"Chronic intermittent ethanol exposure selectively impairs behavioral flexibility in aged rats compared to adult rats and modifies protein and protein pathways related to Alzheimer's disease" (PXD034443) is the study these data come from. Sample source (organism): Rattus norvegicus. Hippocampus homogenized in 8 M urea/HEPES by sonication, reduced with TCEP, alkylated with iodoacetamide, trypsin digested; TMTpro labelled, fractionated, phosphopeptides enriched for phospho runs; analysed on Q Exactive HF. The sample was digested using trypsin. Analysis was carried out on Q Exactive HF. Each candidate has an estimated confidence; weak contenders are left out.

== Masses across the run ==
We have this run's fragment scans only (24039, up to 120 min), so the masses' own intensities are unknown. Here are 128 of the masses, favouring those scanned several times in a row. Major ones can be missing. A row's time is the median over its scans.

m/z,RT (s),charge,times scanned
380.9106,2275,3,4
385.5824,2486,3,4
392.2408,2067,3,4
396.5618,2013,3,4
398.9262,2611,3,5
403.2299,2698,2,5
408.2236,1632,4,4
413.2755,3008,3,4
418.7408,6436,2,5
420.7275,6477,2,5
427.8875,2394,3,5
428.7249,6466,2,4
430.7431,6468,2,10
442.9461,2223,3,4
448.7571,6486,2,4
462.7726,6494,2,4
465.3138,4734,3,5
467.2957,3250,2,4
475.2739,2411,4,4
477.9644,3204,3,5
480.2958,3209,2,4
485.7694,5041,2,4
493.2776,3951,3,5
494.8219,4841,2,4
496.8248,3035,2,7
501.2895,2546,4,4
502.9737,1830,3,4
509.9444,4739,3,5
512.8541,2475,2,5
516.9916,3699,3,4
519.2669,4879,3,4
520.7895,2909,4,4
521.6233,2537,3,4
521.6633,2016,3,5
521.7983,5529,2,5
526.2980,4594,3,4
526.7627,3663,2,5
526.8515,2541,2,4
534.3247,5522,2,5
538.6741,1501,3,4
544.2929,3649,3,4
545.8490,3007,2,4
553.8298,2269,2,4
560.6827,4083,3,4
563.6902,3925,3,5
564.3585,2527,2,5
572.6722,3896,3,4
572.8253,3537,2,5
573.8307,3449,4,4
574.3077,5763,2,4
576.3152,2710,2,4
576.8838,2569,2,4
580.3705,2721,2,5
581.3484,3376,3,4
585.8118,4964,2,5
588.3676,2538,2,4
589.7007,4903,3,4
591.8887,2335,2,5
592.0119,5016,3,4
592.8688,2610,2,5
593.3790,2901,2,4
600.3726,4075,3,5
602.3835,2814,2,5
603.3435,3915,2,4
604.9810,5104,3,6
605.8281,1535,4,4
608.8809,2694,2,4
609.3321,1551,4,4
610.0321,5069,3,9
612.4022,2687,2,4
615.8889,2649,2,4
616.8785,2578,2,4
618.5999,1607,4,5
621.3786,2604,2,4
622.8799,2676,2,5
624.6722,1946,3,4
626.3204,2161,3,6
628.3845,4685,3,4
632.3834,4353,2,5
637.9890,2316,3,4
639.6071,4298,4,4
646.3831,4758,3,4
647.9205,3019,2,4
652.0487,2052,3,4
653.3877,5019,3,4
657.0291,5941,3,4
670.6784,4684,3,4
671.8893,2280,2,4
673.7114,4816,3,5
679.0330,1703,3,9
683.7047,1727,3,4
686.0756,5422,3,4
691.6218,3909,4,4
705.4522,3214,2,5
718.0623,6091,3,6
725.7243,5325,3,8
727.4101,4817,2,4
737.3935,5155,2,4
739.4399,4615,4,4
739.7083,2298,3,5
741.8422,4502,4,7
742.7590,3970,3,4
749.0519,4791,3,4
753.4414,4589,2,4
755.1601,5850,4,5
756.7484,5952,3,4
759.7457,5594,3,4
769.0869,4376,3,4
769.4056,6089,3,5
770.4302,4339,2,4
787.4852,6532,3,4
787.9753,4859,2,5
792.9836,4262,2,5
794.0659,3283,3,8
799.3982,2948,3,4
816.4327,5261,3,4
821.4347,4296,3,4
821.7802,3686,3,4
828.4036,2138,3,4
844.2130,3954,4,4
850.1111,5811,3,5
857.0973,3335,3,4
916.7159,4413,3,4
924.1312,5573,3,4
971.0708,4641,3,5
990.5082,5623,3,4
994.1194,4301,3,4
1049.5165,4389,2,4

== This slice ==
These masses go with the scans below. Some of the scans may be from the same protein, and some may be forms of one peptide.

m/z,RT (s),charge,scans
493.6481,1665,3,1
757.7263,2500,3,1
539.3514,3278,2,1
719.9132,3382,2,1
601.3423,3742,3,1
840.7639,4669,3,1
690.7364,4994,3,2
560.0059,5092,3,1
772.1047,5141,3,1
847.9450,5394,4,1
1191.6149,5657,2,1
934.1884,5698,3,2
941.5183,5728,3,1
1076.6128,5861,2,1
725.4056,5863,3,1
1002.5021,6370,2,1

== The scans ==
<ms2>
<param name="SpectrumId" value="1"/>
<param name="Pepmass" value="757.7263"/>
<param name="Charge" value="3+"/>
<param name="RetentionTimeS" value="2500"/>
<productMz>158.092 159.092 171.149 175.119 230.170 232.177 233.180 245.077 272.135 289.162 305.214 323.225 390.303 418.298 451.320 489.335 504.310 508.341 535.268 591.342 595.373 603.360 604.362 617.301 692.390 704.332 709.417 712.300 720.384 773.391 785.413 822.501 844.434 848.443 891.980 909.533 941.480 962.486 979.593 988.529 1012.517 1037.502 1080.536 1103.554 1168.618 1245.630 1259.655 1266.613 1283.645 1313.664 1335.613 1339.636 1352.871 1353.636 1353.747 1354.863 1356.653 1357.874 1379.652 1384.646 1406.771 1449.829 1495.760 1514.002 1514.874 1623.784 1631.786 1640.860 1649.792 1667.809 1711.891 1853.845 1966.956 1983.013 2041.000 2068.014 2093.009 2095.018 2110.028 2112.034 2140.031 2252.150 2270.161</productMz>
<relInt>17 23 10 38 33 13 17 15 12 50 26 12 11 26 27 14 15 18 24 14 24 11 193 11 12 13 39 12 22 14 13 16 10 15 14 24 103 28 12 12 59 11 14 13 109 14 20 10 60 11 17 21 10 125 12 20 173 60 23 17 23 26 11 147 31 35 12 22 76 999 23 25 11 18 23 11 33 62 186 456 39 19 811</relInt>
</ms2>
Rank 1: [TMTpro]-LADPTGEDRAPAAAAAAEGGR (99%)
Peak assignments:
175.119 → y1 +R
289.162 → y3 +GG
773.391 → y9
844.434 → y10 +A
941.480 → y11 +P
1012.517 → y12 +A
1168.618 → y13 +R
1283.645 → y14 +D
1667.809 → y18
418.298 → b1 +[TMTpro]-L
489.335 → b2 +A
604.362 → b3 +D
988.529 → b7
1103.554 → b8 +D
1259.655 → b9 +R
785.413 → b13^2
1640.860 → b14 +A
1711.891 → b15 +A
1983.013 → b18 +AAE
158.092 → y1-NH3
272.135 → y3-NH3
1266.613 → y14-NH3
1649.792 → y18-H2O
1313.664 → b10-NH3
390.303 → a1
245.077 → ED internal
305.214 → tag ion

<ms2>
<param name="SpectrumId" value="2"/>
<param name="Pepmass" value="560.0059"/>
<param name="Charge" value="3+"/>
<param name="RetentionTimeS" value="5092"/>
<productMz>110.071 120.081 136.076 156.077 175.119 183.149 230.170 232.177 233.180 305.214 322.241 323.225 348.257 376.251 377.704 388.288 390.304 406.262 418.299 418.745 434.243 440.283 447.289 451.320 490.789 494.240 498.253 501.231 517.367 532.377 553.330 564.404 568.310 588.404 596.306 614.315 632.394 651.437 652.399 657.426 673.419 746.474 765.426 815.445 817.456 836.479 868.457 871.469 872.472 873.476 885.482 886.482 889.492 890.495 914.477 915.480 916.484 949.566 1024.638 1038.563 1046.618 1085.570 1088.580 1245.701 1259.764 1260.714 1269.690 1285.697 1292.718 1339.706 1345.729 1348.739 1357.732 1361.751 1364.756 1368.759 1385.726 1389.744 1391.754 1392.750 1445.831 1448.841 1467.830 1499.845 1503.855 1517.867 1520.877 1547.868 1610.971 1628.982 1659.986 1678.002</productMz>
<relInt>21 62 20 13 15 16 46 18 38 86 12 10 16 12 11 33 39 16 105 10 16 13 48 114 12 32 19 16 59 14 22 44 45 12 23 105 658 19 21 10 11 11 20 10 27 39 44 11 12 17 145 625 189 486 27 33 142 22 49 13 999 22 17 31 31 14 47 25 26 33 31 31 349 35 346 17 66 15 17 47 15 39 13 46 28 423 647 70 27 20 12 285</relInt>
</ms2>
Rank 1: unknown

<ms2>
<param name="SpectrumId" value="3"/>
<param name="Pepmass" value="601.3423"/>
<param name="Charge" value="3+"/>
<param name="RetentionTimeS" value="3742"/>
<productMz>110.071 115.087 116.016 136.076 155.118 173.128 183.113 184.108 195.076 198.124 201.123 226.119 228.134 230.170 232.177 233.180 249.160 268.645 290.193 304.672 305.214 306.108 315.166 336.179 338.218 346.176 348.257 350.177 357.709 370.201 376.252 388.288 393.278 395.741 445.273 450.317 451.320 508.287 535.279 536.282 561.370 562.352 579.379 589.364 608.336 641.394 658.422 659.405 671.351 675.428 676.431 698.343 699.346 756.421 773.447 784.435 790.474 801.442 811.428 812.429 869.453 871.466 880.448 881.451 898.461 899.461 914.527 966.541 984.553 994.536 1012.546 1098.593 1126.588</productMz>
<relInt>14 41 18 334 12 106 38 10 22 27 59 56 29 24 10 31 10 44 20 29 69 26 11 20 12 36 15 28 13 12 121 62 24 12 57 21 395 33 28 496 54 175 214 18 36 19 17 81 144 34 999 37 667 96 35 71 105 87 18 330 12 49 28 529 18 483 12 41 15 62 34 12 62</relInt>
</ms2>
Rank 1: [TMTpro]-AC[Carbamidomethyl]YLSINPQK[TMTpro] (99%)
Peak assignments:
451.320 → y1 +K[TMTpro]
579.379 → y2 +Q
290.193 → y2^2
676.431 → y3 +P
790.474 → y4 +N
395.741 → y4^2
376.252 → b1 +[TMTpro]-A
536.282 → b2 +C[Carbamidomethyl]
699.346 → b3 +Y
812.429 → b4 +L
899.461 → b5 +S
1012.546 → b6 +I
1126.588 → b7 +N
561.370 → y2-H2O
562.352 → y2-NH3
658.422 → y3-H2O
659.405 → y3-NH3
773.447 → y4-NH3
881.451 → b5-H2O
994.536 → b6-H2O
348.257 → a1
508.287 → a2
671.351 → a3
784.435 → a4
871.466 → a5
984.553 → a6
1098.593 → a7
173.128 → LS-CO internal
183.113 → LS-H2O internal
198.124 → PQ-CO internal
201.123 → LS internal
226.119 → PQ internal
228.134 → IN internal
315.166 → SIN internal
136.076 → immonium Y
305.214 → tag ion

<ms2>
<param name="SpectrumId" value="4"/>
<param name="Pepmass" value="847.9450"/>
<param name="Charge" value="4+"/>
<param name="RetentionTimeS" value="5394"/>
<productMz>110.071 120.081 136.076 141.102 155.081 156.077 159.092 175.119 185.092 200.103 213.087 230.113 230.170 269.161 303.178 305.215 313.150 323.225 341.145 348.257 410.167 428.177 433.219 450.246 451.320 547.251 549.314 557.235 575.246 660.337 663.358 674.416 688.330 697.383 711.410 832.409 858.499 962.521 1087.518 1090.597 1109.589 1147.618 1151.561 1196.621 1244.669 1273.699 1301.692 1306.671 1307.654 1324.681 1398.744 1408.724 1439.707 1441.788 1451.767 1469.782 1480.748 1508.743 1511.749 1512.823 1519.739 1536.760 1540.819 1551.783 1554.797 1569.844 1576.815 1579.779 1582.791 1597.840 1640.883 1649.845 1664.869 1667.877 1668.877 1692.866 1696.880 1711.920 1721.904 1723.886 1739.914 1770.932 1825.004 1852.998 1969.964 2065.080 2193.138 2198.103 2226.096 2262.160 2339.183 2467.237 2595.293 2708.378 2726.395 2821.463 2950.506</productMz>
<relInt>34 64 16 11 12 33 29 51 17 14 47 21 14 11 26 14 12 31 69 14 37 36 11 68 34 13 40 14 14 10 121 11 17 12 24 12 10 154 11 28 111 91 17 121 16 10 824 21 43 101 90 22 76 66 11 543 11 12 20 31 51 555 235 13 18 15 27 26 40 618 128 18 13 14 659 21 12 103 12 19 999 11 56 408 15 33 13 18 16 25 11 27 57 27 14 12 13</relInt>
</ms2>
Rank 1: [TMTpro]-SYRPGPGAGPGPAAGAALPDQSFLWNVFQR (99%)
Peak assignments:
175.119 → y1 +R
303.178 → y2 +Q
450.246 → y3 +F
549.314 → y4 +V
663.358 → y5 +N
1109.589 → y8 +FLW
1196.621 → y9 +S
1324.681 → y10 +Q
1439.707 → y11 +D
1536.760 → y12 +P
1649.845 → y13 +L
711.410 → b3 +[TMTpro]-SYR
1090.597 → b8
1147.618 → b9 +G
1244.669 → b10 +P
1301.692 → b11 +G
1398.744 → b12 +P
1469.782 → b13 +A
1540.819 → b14 +A
1597.840 → b15 +G
1668.877 → b16 +A
1739.914 → b17 +A
1852.998 → b18 +L
2065.080 → b20 +PD
2193.138 → b21 +Q
2726.395 → b25
433.219 → y3-NH3
832.409 → y6-NH3
1306.671 → y10-H2O
1307.654 → y10-NH3
1519.739 → y12-NH3
1408.724 → y28-H2O^2
1451.767 → b13-H2O
1721.904 → b17-H2O
2262.160 → b22-H2O
2708.378 → b25-H2O
1273.699 → a11
1441.788 → a13
1512.823 → a14
1569.844 → a15
1640.883 → a16
1711.920 → a17
1825.004 → a18
155.081 → PG internal
185.092 → PD-CO internal
200.103 → AAG internal
213.087 → PD internal
341.145 → PDQ internal
428.177 → PDQS internal
575.246 → PDQSF internal
688.330 → PDQSFL internal
120.081 → immonium F
136.076 → immonium Y
159.092 → immonium W
305.215 → tag ion

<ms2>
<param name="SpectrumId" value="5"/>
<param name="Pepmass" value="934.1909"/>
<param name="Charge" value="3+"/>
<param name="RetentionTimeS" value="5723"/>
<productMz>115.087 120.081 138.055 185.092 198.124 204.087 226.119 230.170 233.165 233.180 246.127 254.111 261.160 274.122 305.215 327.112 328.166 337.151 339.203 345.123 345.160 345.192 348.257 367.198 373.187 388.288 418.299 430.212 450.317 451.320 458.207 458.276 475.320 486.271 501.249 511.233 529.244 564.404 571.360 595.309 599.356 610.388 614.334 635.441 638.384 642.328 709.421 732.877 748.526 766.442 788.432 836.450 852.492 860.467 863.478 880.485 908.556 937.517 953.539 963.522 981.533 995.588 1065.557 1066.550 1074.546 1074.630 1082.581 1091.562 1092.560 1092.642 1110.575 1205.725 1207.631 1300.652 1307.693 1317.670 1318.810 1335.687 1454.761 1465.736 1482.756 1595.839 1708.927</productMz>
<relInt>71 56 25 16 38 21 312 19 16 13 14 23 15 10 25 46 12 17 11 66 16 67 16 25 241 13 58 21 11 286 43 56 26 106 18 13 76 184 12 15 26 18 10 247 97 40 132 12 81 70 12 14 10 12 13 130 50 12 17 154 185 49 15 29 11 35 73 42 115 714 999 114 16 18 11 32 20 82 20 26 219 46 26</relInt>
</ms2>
Rank 1: [TMTpro]-LGYAGNTEPQFIIPSC[Carbamidomethyl]IAIK[TMTpro] (99%)
Peak assignments:
451.320 → y1 +K[TMTpro]
564.404 → y2 +I
635.441 → y3 +A
748.526 → y4 +I
908.556 → y5 +C[Carbamidomethyl]
995.588 → y6 +S
1092.642 → y7 +P
1205.725 → y8 +I
1318.810 → y9 +I
418.299 → b1 +[TMTpro]-L
475.320 → b2 +G
638.384 → b3 +Y
709.421 → b4 +A
766.442 → b5 +G
880.485 → b6 +N
981.533 → b7 +T
1110.575 → b8 +E
1207.631 → b9 +P
1335.687 → b10 +Q
1482.756 → b11 +F
1595.839 → b12 +I
1708.927 → b13 +I
1074.630 → y7-H2O
963.522 → b7-H2O
1092.560 → b8-H2O
1317.670 → b10-H2O
1465.736 → b11-NH3
610.388 → a3
852.492 → a6
953.539 → a7
1082.581 → a8
1307.693 → a10
1454.761 → a11
185.092 → PS internal
198.124 → PQ-CO internal
226.119 → PQ internal
233.165 → FI-CO internal
246.127 → C[Carbamidomethyl]I-CO internal
261.160 → FI internal
274.122 → C[Carbamidomethyl]I internal
327.112 → PSC[Carbamidomethyl]-H2O internal
345.123 → PSC[Carbamidomethyl] internal
345.160 → C[Carbamidomethyl]IA internal
373.187 → PQF internal
458.207 → IPSC[Carbamidomethyl] internal
486.271 → PQFI internal
529.244 → PSC[Carbamidomethyl]IA internal
599.356 → PQFII internal
642.328 → PSC[Carbamidomethyl]IAI internal
120.081 → immonium F
305.215 → tag ion

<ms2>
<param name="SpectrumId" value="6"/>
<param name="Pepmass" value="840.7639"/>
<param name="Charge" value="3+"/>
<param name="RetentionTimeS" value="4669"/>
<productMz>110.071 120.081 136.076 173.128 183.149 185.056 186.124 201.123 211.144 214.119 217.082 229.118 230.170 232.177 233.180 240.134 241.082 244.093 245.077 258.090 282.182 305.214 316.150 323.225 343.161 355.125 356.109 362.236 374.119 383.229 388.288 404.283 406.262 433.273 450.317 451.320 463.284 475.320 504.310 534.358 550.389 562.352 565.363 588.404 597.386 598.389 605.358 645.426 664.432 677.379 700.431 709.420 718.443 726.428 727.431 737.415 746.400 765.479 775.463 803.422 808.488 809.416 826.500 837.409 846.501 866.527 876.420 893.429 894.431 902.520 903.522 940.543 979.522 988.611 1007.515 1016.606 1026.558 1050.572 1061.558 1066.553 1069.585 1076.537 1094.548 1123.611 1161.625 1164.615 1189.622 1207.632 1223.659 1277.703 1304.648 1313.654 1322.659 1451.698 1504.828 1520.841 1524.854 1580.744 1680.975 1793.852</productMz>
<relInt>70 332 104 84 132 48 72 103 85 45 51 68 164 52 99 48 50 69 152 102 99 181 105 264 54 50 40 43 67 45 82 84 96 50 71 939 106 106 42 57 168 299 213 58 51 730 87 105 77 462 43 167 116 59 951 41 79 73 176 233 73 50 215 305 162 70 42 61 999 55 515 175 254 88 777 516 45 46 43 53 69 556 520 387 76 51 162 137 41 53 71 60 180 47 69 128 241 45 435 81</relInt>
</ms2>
Rank 1: [TMTpro]-TGVDC[Carbamidomethyl]GLSLDEENVEFK[TMTpro] (99%)
Peak assignments:
451.320 → y1 +K[TMTpro]
598.389 → y2 +F
727.431 → y3 +E
826.500 → y4 +V
940.543 → y5 +N
1069.585 → y6 +E
1313.654 → y8 +DE
406.262 → b1 +[TMTpro]-T
463.284 → b2 +G
562.352 → b3 +V
677.379 → b4 +D
837.409 → b5 +C[Carbamidomethyl]
894.431 → b6 +G
1007.515 → b7 +L
1094.548 → b8 +S
1207.632 → b9 +L
1322.659 → b10 +D
1451.698 → b11 +E
1580.744 → b12 +E
1793.852 → b14 +NV
709.420 → y3-H2O
808.488 → y4-H2O
876.420 → b6-H2O
1076.537 → b8-H2O
1189.622 → b9-H2O
1304.648 → b10-H2O
534.358 → a3
809.416 → a5
979.522 → a7
1066.553 → a8
173.128 → LS-CO internal
186.124 → NV-CO internal
201.123 → LS internal
214.119 → NV internal
217.082 → DE-CO internal
229.118 → LD internal
244.093 → EN internal
245.077 → DE internal
316.150 → SLD internal
343.161 → ENV internal
356.109 → DEE-H2O internal
374.119 → DEE internal
120.081 → immonium F
305.214 → tag ion
Probably co-isolated: [TMTpro]-QATLGAGLPIATPC[Carbamidomethyl]TTVNK[TMTpro]/3 at m/z 841.15, with b2 504.310, y2 565.363, b3 605.358, y3 664.432, b4 718.443, y4 765.479, b5 775.463, b6 846.501, y5 866.527, b7 903.522, b8 1016.606, y6 1026.558, y7 1123.611

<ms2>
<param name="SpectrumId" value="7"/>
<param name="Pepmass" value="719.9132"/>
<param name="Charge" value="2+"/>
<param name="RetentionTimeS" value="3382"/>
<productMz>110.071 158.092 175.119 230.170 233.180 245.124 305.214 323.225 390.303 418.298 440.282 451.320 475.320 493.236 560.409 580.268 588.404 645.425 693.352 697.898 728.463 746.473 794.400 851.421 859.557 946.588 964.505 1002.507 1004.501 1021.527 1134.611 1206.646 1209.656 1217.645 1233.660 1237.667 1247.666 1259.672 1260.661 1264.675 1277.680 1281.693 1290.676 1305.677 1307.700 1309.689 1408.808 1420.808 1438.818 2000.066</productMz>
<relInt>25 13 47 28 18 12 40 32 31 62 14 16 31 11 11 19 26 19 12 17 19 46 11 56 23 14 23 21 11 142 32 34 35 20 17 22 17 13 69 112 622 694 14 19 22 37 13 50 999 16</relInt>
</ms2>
Rank 1: [TMTpro]-LGLGTISGSSSR (99%)
Peak assignments:
175.119 → y1 +R
493.236 → y5
580.268 → y6 +S
693.352 → y7 +I
794.400 → y8 +T
851.421 → y9 +G
964.505 → y10 +L
1021.527 → y11 +G
418.298 → b1 +[TMTpro]-L
475.320 → b2 +G
588.404 → b3 +L
645.425 → b4 +G
746.473 → b5 +T
859.557 → b6 +I
946.588 → b7 +S
158.092 → y1-NH3
245.124 → y2-NH3
1004.501 → y11-NH3
728.463 → b5-H2O
390.303 → a1
560.409 → a3
1438.818 → p
305.214 → tag ion

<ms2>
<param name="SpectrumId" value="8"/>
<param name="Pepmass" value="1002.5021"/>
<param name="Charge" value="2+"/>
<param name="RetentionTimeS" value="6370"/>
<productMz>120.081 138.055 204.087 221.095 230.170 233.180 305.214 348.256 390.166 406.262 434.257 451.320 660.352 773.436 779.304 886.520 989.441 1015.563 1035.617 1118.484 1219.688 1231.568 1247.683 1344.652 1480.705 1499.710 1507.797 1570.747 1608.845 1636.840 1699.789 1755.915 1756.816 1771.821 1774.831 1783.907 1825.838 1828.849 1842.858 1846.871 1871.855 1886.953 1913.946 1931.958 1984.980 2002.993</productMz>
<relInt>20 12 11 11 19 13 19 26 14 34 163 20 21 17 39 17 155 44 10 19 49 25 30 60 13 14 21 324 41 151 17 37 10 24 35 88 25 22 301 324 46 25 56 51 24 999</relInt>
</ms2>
Rank 1: [TMTpro]-EPELLEPIPYEFMA and a sodium ion in place of a proton (+21.982 Da), position not fixed by the fragments (90%)
Peak assignments:
221.095 → y2 +MA
779.304 → y6
989.441 → y8 +PI
1118.484 → y9 +E
1231.568 → y10 +L
1344.652 → y11 +L
1570.747 → y13 +PE
434.257 → b1 +[TMTpro]-E
660.352 → b3 +PE
773.436 → b4 +L
886.520 → b5 +L
1015.563 → b6 +E
1636.840 → b11
1783.907 → b12 +F
406.262 → a1
1608.845 → a11
1755.915 → a12
120.081 → immonium F
305.214 → tag ion

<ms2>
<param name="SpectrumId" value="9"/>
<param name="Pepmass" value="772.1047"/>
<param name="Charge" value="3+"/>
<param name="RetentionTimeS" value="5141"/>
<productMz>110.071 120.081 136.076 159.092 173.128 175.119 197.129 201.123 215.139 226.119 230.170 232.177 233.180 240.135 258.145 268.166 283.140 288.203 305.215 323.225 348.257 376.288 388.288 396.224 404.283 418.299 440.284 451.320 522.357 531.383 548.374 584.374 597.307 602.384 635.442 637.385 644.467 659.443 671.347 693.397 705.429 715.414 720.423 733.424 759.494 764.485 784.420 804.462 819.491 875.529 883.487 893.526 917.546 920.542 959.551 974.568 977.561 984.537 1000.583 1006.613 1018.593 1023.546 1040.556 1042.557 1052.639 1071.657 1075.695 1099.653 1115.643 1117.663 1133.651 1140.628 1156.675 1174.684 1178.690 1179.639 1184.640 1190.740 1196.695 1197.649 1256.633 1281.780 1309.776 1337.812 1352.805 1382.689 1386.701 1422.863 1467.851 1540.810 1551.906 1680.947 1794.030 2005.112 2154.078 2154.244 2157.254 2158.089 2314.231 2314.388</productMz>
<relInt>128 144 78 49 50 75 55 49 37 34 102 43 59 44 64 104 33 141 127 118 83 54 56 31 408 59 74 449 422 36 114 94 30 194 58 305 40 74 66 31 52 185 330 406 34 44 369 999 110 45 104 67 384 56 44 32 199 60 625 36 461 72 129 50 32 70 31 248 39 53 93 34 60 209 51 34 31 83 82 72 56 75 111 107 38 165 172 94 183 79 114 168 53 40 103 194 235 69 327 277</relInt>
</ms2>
Rank 1: [TMTpro]-VPTMALTVGVGTVM[Oxidation]DAK[TMTpro] (99%)
Peak assignments:
451.320 → y1 +K[TMTpro]
522.357 → y2 +A
637.385 → y3 +D
784.420 → y4 +M[Oxidation]
883.487 → y5 +V
984.537 → y6 +T
1140.628 → y8 +VG
1197.649 → y9 +G
404.283 → b1 +[TMTpro]-V
602.384 → b3 +PT
733.424 → b4 +M
804.462 → b5 +A
917.546 → b6 +L
1018.593 → b7 +T
1117.663 → b8 +V
1174.684 → b9 +G
720.423 → y4-CH4SO
819.491 → y5-CH4SO
920.542 → y6-CH4SO
977.561 → y7-CH4SO
1023.546 → y7-H2O
1133.651 → y9-CH4SO
1179.639 → y9-H2O
584.374 → b3-H2O
715.414 → b4-H2O
1000.583 → b7-H2O
1099.653 → b8-H2O
1156.675 → b9-H2O
376.288 → a1
705.429 → a4
173.128 → TV-CO internal
197.129 → LT-H2O internal
201.123 → TV internal
215.139 → LT internal
240.135 → TVG-H2O internal
258.145 → TVG internal
305.215 → tag ion

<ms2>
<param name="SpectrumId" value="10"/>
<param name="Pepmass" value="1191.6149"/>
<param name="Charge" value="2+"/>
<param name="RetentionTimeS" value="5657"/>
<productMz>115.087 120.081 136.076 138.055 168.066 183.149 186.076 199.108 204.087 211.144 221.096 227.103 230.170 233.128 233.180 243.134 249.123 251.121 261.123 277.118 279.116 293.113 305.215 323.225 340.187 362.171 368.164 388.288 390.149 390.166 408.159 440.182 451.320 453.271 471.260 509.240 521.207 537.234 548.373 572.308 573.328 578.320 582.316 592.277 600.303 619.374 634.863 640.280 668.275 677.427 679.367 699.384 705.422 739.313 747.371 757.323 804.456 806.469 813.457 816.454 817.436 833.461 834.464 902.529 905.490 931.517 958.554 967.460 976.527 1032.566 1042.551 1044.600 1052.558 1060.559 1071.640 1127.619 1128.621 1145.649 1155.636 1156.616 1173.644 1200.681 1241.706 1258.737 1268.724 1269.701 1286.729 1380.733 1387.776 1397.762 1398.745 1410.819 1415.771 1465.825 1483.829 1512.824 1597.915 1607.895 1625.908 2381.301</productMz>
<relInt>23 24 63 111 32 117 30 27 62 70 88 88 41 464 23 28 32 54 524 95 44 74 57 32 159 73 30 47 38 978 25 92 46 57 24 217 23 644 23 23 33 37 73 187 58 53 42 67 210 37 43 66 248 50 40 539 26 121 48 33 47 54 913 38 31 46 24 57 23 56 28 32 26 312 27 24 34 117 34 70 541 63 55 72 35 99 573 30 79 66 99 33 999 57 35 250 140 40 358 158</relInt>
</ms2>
Rank 1: TNGK[TMTpro]EPELLEPIPYEFMA (99%)
Peak assignments:
221.096 → y2 +MA
368.164 → y3 +F
757.323 → y6 +PYE
967.460 → y8 +PI
705.422 → b4
834.464 → b5 +E
931.517 → b6 +P
1060.559 → b7 +E
1173.644 → b8 +L
1286.729 → b9 +L
1415.771 → b10 +E
1512.824 → b11 +P
1625.908 → b12 +I
813.457 → b12^2
739.313 → y6-H2O
816.454 → b5-H2O
817.436 → b5-NH3
1042.551 → b7-H2O
1155.636 → b8-H2O
1156.616 → b8-NH3
1268.724 → b9-H2O
1269.701 → b9-NH3
634.863 → b9-H2O^2
1397.762 → b10-H2O
1398.745 → b10-NH3
699.384 → b10-H2O^2
1607.895 → b12-H2O
804.456 → b12-H2O^2
677.427 → a4
806.469 → a5
1032.566 → a7
1145.649 → a8
1258.737 → a9
1387.776 → a10
1597.915 → a12
183.149 → PI-CO internal
199.108 → EP-CO internal
211.144 → PI internal
227.103 → EP internal
233.128 → PY-CO internal
243.134 → EL internal
249.123 → EF-CO internal
251.121 → FM-CO internal
261.123 → PY internal
277.118 → EF internal
279.116 → FM internal
293.113 → YE internal
340.187 → PEL internal
390.149 → EFM-H2O internal
390.166 → PYE internal
408.159 → EFM internal
440.182 → YEF internal
453.271 → PELL internal
471.260 → PIPY internal
537.234 → PYEF internal
582.316 → PELLE internal
600.303 → PIPYE internal
619.374 → GK[TMTpro]E internal
668.275 → PYEFM internal
679.367 → PELLEP internal
747.371 → PIPYEF internal
120.081 → immonium F
136.076 → immonium Y
305.215 → tag ion

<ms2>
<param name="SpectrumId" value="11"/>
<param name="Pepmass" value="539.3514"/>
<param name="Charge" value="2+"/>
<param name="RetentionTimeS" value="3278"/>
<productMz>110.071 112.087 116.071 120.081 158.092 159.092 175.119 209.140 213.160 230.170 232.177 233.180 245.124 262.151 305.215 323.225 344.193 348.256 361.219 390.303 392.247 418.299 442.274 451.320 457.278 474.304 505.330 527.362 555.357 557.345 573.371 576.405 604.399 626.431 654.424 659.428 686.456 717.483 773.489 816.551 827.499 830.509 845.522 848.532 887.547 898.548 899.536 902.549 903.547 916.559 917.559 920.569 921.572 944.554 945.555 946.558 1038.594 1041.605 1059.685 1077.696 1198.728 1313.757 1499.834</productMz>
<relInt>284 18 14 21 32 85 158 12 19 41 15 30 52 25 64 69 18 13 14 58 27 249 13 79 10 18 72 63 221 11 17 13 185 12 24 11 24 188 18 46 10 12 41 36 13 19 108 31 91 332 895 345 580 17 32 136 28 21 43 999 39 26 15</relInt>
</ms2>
Rank 1: [TMTpro]-SLVLVSR (99%)
Peak assignments:
175.119 → y1 +R
262.151 → y2 +S
361.219 → y3 +V
474.304 → y4 +L
573.371 → y5 +V
686.456 → y6 +L
392.247 → b1 +[TMTpro]-S
505.330 → b2 +L
604.399 → b3 +V
717.483 → b4 +L
816.551 → b5 +V
158.092 → y1-NH3
245.124 → y2-NH3
344.193 → y3-NH3
457.278 → y4-NH3
555.357 → y5-H2O
576.405 → a3
1077.696 → p
112.087 → immonium R-NH3
305.215 → tag ion

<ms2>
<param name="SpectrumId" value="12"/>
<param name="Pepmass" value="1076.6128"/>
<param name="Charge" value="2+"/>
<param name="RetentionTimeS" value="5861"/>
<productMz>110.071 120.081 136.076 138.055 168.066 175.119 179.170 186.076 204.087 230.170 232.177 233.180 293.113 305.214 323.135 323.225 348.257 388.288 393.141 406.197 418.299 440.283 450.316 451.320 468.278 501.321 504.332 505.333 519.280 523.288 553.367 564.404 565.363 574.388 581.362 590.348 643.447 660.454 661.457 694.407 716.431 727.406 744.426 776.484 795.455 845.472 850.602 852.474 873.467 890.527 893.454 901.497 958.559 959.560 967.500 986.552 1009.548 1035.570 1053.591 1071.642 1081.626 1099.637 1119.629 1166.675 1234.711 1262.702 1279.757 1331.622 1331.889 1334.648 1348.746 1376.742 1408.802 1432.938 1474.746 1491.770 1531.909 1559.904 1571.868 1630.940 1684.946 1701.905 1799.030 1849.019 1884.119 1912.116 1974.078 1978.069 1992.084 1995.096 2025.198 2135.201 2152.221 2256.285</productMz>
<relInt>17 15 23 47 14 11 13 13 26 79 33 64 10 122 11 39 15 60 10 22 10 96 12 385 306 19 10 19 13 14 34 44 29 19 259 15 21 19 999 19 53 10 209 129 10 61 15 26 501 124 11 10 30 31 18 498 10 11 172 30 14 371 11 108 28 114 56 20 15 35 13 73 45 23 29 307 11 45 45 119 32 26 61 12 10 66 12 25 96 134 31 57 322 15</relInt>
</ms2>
Rank 1: [TMTpro]-YLYELLYNDPIK[TMTpro] (99%)
Peak assignments:
451.320 → y1 +K[TMTpro]
564.404 → y2 +I
661.457 → y3 +P
776.484 → y4 +D
890.527 → y5 +N
1053.591 → y6 +Y
1166.675 → y7 +L
1279.757 → y8 +L
1408.802 → y9 +E
1571.868 → y10 +Y
1684.946 → y11 +L
468.278 → b1 +[TMTpro]-Y
581.362 → b2 +L
744.426 → b3 +Y
873.467 → b4 +E
986.552 → b5 +L
1099.637 → b6 +L
1262.702 → b7 +Y
1376.742 → b8 +N
1491.770 → b9 +D
1701.905 → b11 +PI
643.447 → y3-H2O
1035.570 → y6-H2O
1081.626 → b6-H2O
1474.746 → b9-NH3
440.283 → a1
553.367 → a2
716.431 → a3
845.472 → a4
958.559 → a5
1071.642 → a6
1234.711 → a7
1348.746 → a8
2152.221 → p
293.113 → YE internal
393.141 → YND internal
406.197 → LYE internal
519.280 → LYEL internal
136.076 → immonium Y
305.214 → tag ion
959.560 → a5 13C

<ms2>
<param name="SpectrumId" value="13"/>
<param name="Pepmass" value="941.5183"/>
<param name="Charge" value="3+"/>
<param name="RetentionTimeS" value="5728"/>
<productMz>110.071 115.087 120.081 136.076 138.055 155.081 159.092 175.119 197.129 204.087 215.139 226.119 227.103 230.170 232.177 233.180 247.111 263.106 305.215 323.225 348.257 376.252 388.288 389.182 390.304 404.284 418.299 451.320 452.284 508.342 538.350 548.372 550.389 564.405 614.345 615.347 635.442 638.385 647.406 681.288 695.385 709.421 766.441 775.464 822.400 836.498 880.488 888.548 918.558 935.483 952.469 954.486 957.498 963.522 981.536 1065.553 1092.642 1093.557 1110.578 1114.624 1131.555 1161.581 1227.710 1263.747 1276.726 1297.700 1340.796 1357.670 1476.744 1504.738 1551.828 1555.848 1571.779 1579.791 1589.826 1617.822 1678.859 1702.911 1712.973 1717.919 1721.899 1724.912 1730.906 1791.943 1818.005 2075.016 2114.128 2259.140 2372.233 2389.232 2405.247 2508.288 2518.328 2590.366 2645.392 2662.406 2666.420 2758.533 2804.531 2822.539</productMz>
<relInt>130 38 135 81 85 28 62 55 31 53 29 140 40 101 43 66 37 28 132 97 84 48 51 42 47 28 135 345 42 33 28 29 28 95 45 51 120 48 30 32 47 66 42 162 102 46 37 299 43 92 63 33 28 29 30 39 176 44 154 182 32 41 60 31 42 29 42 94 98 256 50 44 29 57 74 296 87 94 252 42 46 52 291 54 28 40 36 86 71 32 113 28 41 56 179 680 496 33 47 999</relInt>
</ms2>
Rank 1: no reliable match

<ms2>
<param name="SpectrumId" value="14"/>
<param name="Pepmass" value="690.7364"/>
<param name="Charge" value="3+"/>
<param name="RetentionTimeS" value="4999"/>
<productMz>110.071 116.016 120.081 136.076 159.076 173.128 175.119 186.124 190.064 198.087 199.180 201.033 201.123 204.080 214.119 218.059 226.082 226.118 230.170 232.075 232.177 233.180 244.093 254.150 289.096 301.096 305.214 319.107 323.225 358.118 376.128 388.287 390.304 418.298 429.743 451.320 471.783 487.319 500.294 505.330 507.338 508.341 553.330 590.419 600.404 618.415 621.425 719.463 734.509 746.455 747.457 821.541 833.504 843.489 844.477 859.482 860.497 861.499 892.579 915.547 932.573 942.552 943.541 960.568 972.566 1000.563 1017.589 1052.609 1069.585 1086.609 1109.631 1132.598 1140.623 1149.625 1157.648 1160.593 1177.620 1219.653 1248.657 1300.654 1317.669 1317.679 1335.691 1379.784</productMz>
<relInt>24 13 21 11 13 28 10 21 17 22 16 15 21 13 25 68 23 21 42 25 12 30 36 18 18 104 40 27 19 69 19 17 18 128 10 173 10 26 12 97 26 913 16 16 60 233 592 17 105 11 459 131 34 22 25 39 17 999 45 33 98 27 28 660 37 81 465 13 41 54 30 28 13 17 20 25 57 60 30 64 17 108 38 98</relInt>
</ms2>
Rank 1: [TMTpro]-ISLENVGC[Carbamidomethyl]ASLIGK[TMTpro] via the M+1 peak (99%)
Peak assignments:
451.320 → y1 +K[TMTpro]
508.341 → y2 +G
621.425 → y3 +I
734.509 → y4 +L
821.541 → y5 +S
892.579 → y6 +A
1052.609 → y7 +C[Carbamidomethyl]
1109.631 → y8 +G
418.298 → b1 +[TMTpro]-I
505.330 → b2 +S
618.415 → b3 +L
747.457 → b4 +E
861.499 → b5 +N
960.568 → b6 +V
1017.589 → b7 +G
1177.620 → b8 +C[Carbamidomethyl]
1248.657 → b9 +A
1335.691 → b10 +S
487.319 → b2-H2O
600.404 → b3-H2O
843.489 → b5-H2O
844.477 → b5-NH3
942.552 → b6-H2O
943.541 → b6-NH3
1000.563 → b7-NH3
1160.593 → b8-NH3
1317.679 → b10-H2O
390.304 → a1
590.419 → a3
719.463 → a4
833.504 → a5
932.573 → a6
1149.625 → a8
159.076 → AS internal
173.128 → SL-CO internal
186.124 → NV-CO internal
190.064 → GC[Carbamidomethyl]-CO internal
201.123 → SL internal
204.080 → C[Carbamidomethyl]A-CO internal
214.119 → NV internal
218.059 → GC[Carbamidomethyl] internal
226.082 → EN-H2O internal
232.075 → C[Carbamidomethyl]A internal
244.093 → EN internal
289.096 → GC[Carbamidomethyl]A internal
301.096 → C[Carbamidomethyl]AS-H2O internal
319.107 → C[Carbamidomethyl]AS internal
376.128 → GC[Carbamidomethyl]AS internal
305.214 → tag ion

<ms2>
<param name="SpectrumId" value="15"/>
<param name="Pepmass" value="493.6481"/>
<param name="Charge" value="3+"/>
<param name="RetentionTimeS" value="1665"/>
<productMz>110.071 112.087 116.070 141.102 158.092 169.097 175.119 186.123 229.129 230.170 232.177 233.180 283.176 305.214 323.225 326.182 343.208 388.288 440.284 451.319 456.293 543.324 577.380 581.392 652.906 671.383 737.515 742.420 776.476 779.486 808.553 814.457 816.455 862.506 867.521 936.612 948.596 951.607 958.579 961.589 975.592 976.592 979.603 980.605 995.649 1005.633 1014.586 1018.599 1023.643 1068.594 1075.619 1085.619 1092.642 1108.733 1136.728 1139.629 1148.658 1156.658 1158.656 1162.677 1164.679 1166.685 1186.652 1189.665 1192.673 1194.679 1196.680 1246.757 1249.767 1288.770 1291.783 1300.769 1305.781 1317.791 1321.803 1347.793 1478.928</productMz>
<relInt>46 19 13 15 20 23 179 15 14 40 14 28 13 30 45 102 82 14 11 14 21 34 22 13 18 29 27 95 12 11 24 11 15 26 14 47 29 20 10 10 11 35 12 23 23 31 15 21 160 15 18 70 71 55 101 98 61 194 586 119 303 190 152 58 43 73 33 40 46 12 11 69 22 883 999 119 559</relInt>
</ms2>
Rank 1: [TMTpro]-K[TMTpro]AQSIPAR (90%)
Peak assignments:
175.119 → y1 +R
343.208 → y3 +PA
456.293 → y4 +I
543.324 → y5 +S
671.383 → y6 +Q
742.420 → y7 +A
737.515 → b1 +[TMTpro]-K[TMTpro]
808.553 → b2 +A
936.612 → b3 +Q
1023.643 → b4 +S
1136.728 → b5 +I
652.906 → b7^2 +PA
158.092 → y1-NH3
229.129 → y2-NH3
326.182 → y3-NH3
1005.633 → b4-H2O
995.649 → a4
1108.733 → a5
1478.928 → p
112.087 → immonium R-NH3
305.214 → tag ion

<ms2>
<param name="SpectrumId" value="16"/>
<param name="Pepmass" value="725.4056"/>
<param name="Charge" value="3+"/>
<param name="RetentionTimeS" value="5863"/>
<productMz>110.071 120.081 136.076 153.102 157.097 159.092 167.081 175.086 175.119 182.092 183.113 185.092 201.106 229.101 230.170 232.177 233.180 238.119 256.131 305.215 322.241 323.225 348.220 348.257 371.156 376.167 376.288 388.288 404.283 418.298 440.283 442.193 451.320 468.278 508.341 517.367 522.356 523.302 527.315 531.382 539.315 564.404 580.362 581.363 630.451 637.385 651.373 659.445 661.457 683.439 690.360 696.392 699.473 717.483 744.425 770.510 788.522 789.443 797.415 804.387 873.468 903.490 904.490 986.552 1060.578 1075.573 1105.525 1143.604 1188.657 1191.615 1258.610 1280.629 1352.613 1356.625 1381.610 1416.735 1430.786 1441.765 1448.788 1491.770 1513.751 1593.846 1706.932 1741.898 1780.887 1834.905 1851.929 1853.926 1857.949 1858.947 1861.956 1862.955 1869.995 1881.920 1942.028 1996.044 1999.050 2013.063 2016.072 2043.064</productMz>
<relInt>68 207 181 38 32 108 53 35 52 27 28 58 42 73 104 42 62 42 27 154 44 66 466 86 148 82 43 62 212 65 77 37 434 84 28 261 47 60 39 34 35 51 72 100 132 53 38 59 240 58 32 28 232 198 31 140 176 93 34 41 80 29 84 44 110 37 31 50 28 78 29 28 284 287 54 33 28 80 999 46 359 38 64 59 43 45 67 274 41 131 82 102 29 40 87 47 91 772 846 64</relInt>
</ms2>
Against scan 12, this peptide measures about 21.98 Da heavier. Recurring here: scan 12's b1, b2, b3, b4, b5, y1, y2 and y3. Shifted by that mass: that scan's b9 to 1513.751, y6 to 1075.573, y7 to 1188.657, y9 to 1430.786, y10 to 1593.846.
Rank 1: [TMTpro]-YLYELLYNDPIK[TMTpro] with a sodium ion in place of a proton (+21.982 Da) (unlocalised) (90%)
Peak assignments:
451.320 → y1 +K[TMTpro]
564.404 → y2 +I
661.457 → y3 +P
1075.573 → y6 +YND[Cation:Na]
1188.657 → y7 +L
651.373 → y8^2 +L
1430.786 → y9 +E
1593.846 → y10 +Y
1706.932 → y11 +L
468.278 → b1 +[TMTpro]-Y
581.363 → b2 +L
744.425 → b3 +Y
873.468 → b4 +E
986.552 → b5 +L
1513.751 → b9
440.283 → a1
136.076 → immonium Y
305.215 → tag ion

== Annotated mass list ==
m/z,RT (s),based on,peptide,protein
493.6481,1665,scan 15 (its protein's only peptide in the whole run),[TMTpro]-K[TMTpro]AQSIPAR,Cfdp1 (rests on one peptide)
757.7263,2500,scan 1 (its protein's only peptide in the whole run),[TMTpro]-LADPTGEDRAPAAAAAAEGGR,Phlpp1 (rests on one peptide)
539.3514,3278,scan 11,[TMTpro]-SLVLVSR,Sbf2
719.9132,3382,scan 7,[TMTpro]-LGLGTISGSSSR,Sbf2
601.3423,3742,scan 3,[TMTpro]-AC[Carbamidomethyl]YLSINPQK[TMTpro],Actr1a
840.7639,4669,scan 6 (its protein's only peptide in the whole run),[TMTpro]-TGVDC[Carbamidomethyl]GLSLDEENVEFK[TMTpro],Mtif2 (rests on one peptide)
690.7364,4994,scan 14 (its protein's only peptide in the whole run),[TMTpro]-ISLENVGC[Carbamidomethyl]ASLIGK[TMTpro] via the M+1 peak,Ppm1k (rests on one peptide)
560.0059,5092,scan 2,unknown,-
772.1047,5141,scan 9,[TMTpro]-VPTMALTVGVGTVM[Oxidation]DAK[TMTpro],Gnpda1
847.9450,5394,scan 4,[TMTpro]-SYRPGPGAGPGPAAGAALPDQSFLWNVFQR,Pdcd6
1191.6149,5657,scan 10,TNGK[TMTpro]EPELLEPIPYEFMA,Large ribosomal subunit protein eL21 (D3ZPN7)
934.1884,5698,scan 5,[TMTpro]-LGYAGNTEPQFIIPSC[Carbamidomethyl]IAIK[TMTpro],Actr3
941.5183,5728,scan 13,unknown,-
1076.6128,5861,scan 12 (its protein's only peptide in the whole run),[TMTpro]-YLYELLYNDPIK[TMTpro],Gabbr1 (rests on one peptide)
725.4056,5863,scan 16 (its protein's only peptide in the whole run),[TMTpro]-YLYELLYNDPIK[TMTpro] with a sodium ion in place of a proton (+21.982 Da) (unlocalised),Gabbr1 (rests on one peptide)
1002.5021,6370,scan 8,"[TMTpro]-EPELLEPIPYEFMA and a sodium ion in place of a proton (+21.982 Da), position not fixed by the fragments",Large ribosomal subunit protein eL21 (D3ZPN7)

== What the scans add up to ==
- Scans 7 and 11: 2 peptides of SET binding factor 2 (Sbf2, A0A8I6A009). These scans cover residues 119-125 and 1119-1130 of its 1904 residues.
- Scans 8 and 10: 2 peptides of Large ribosomal subunit protein eL21 (LOC134480579, D3ZPN7). These scans cover residues 143-160 of its 160 residues.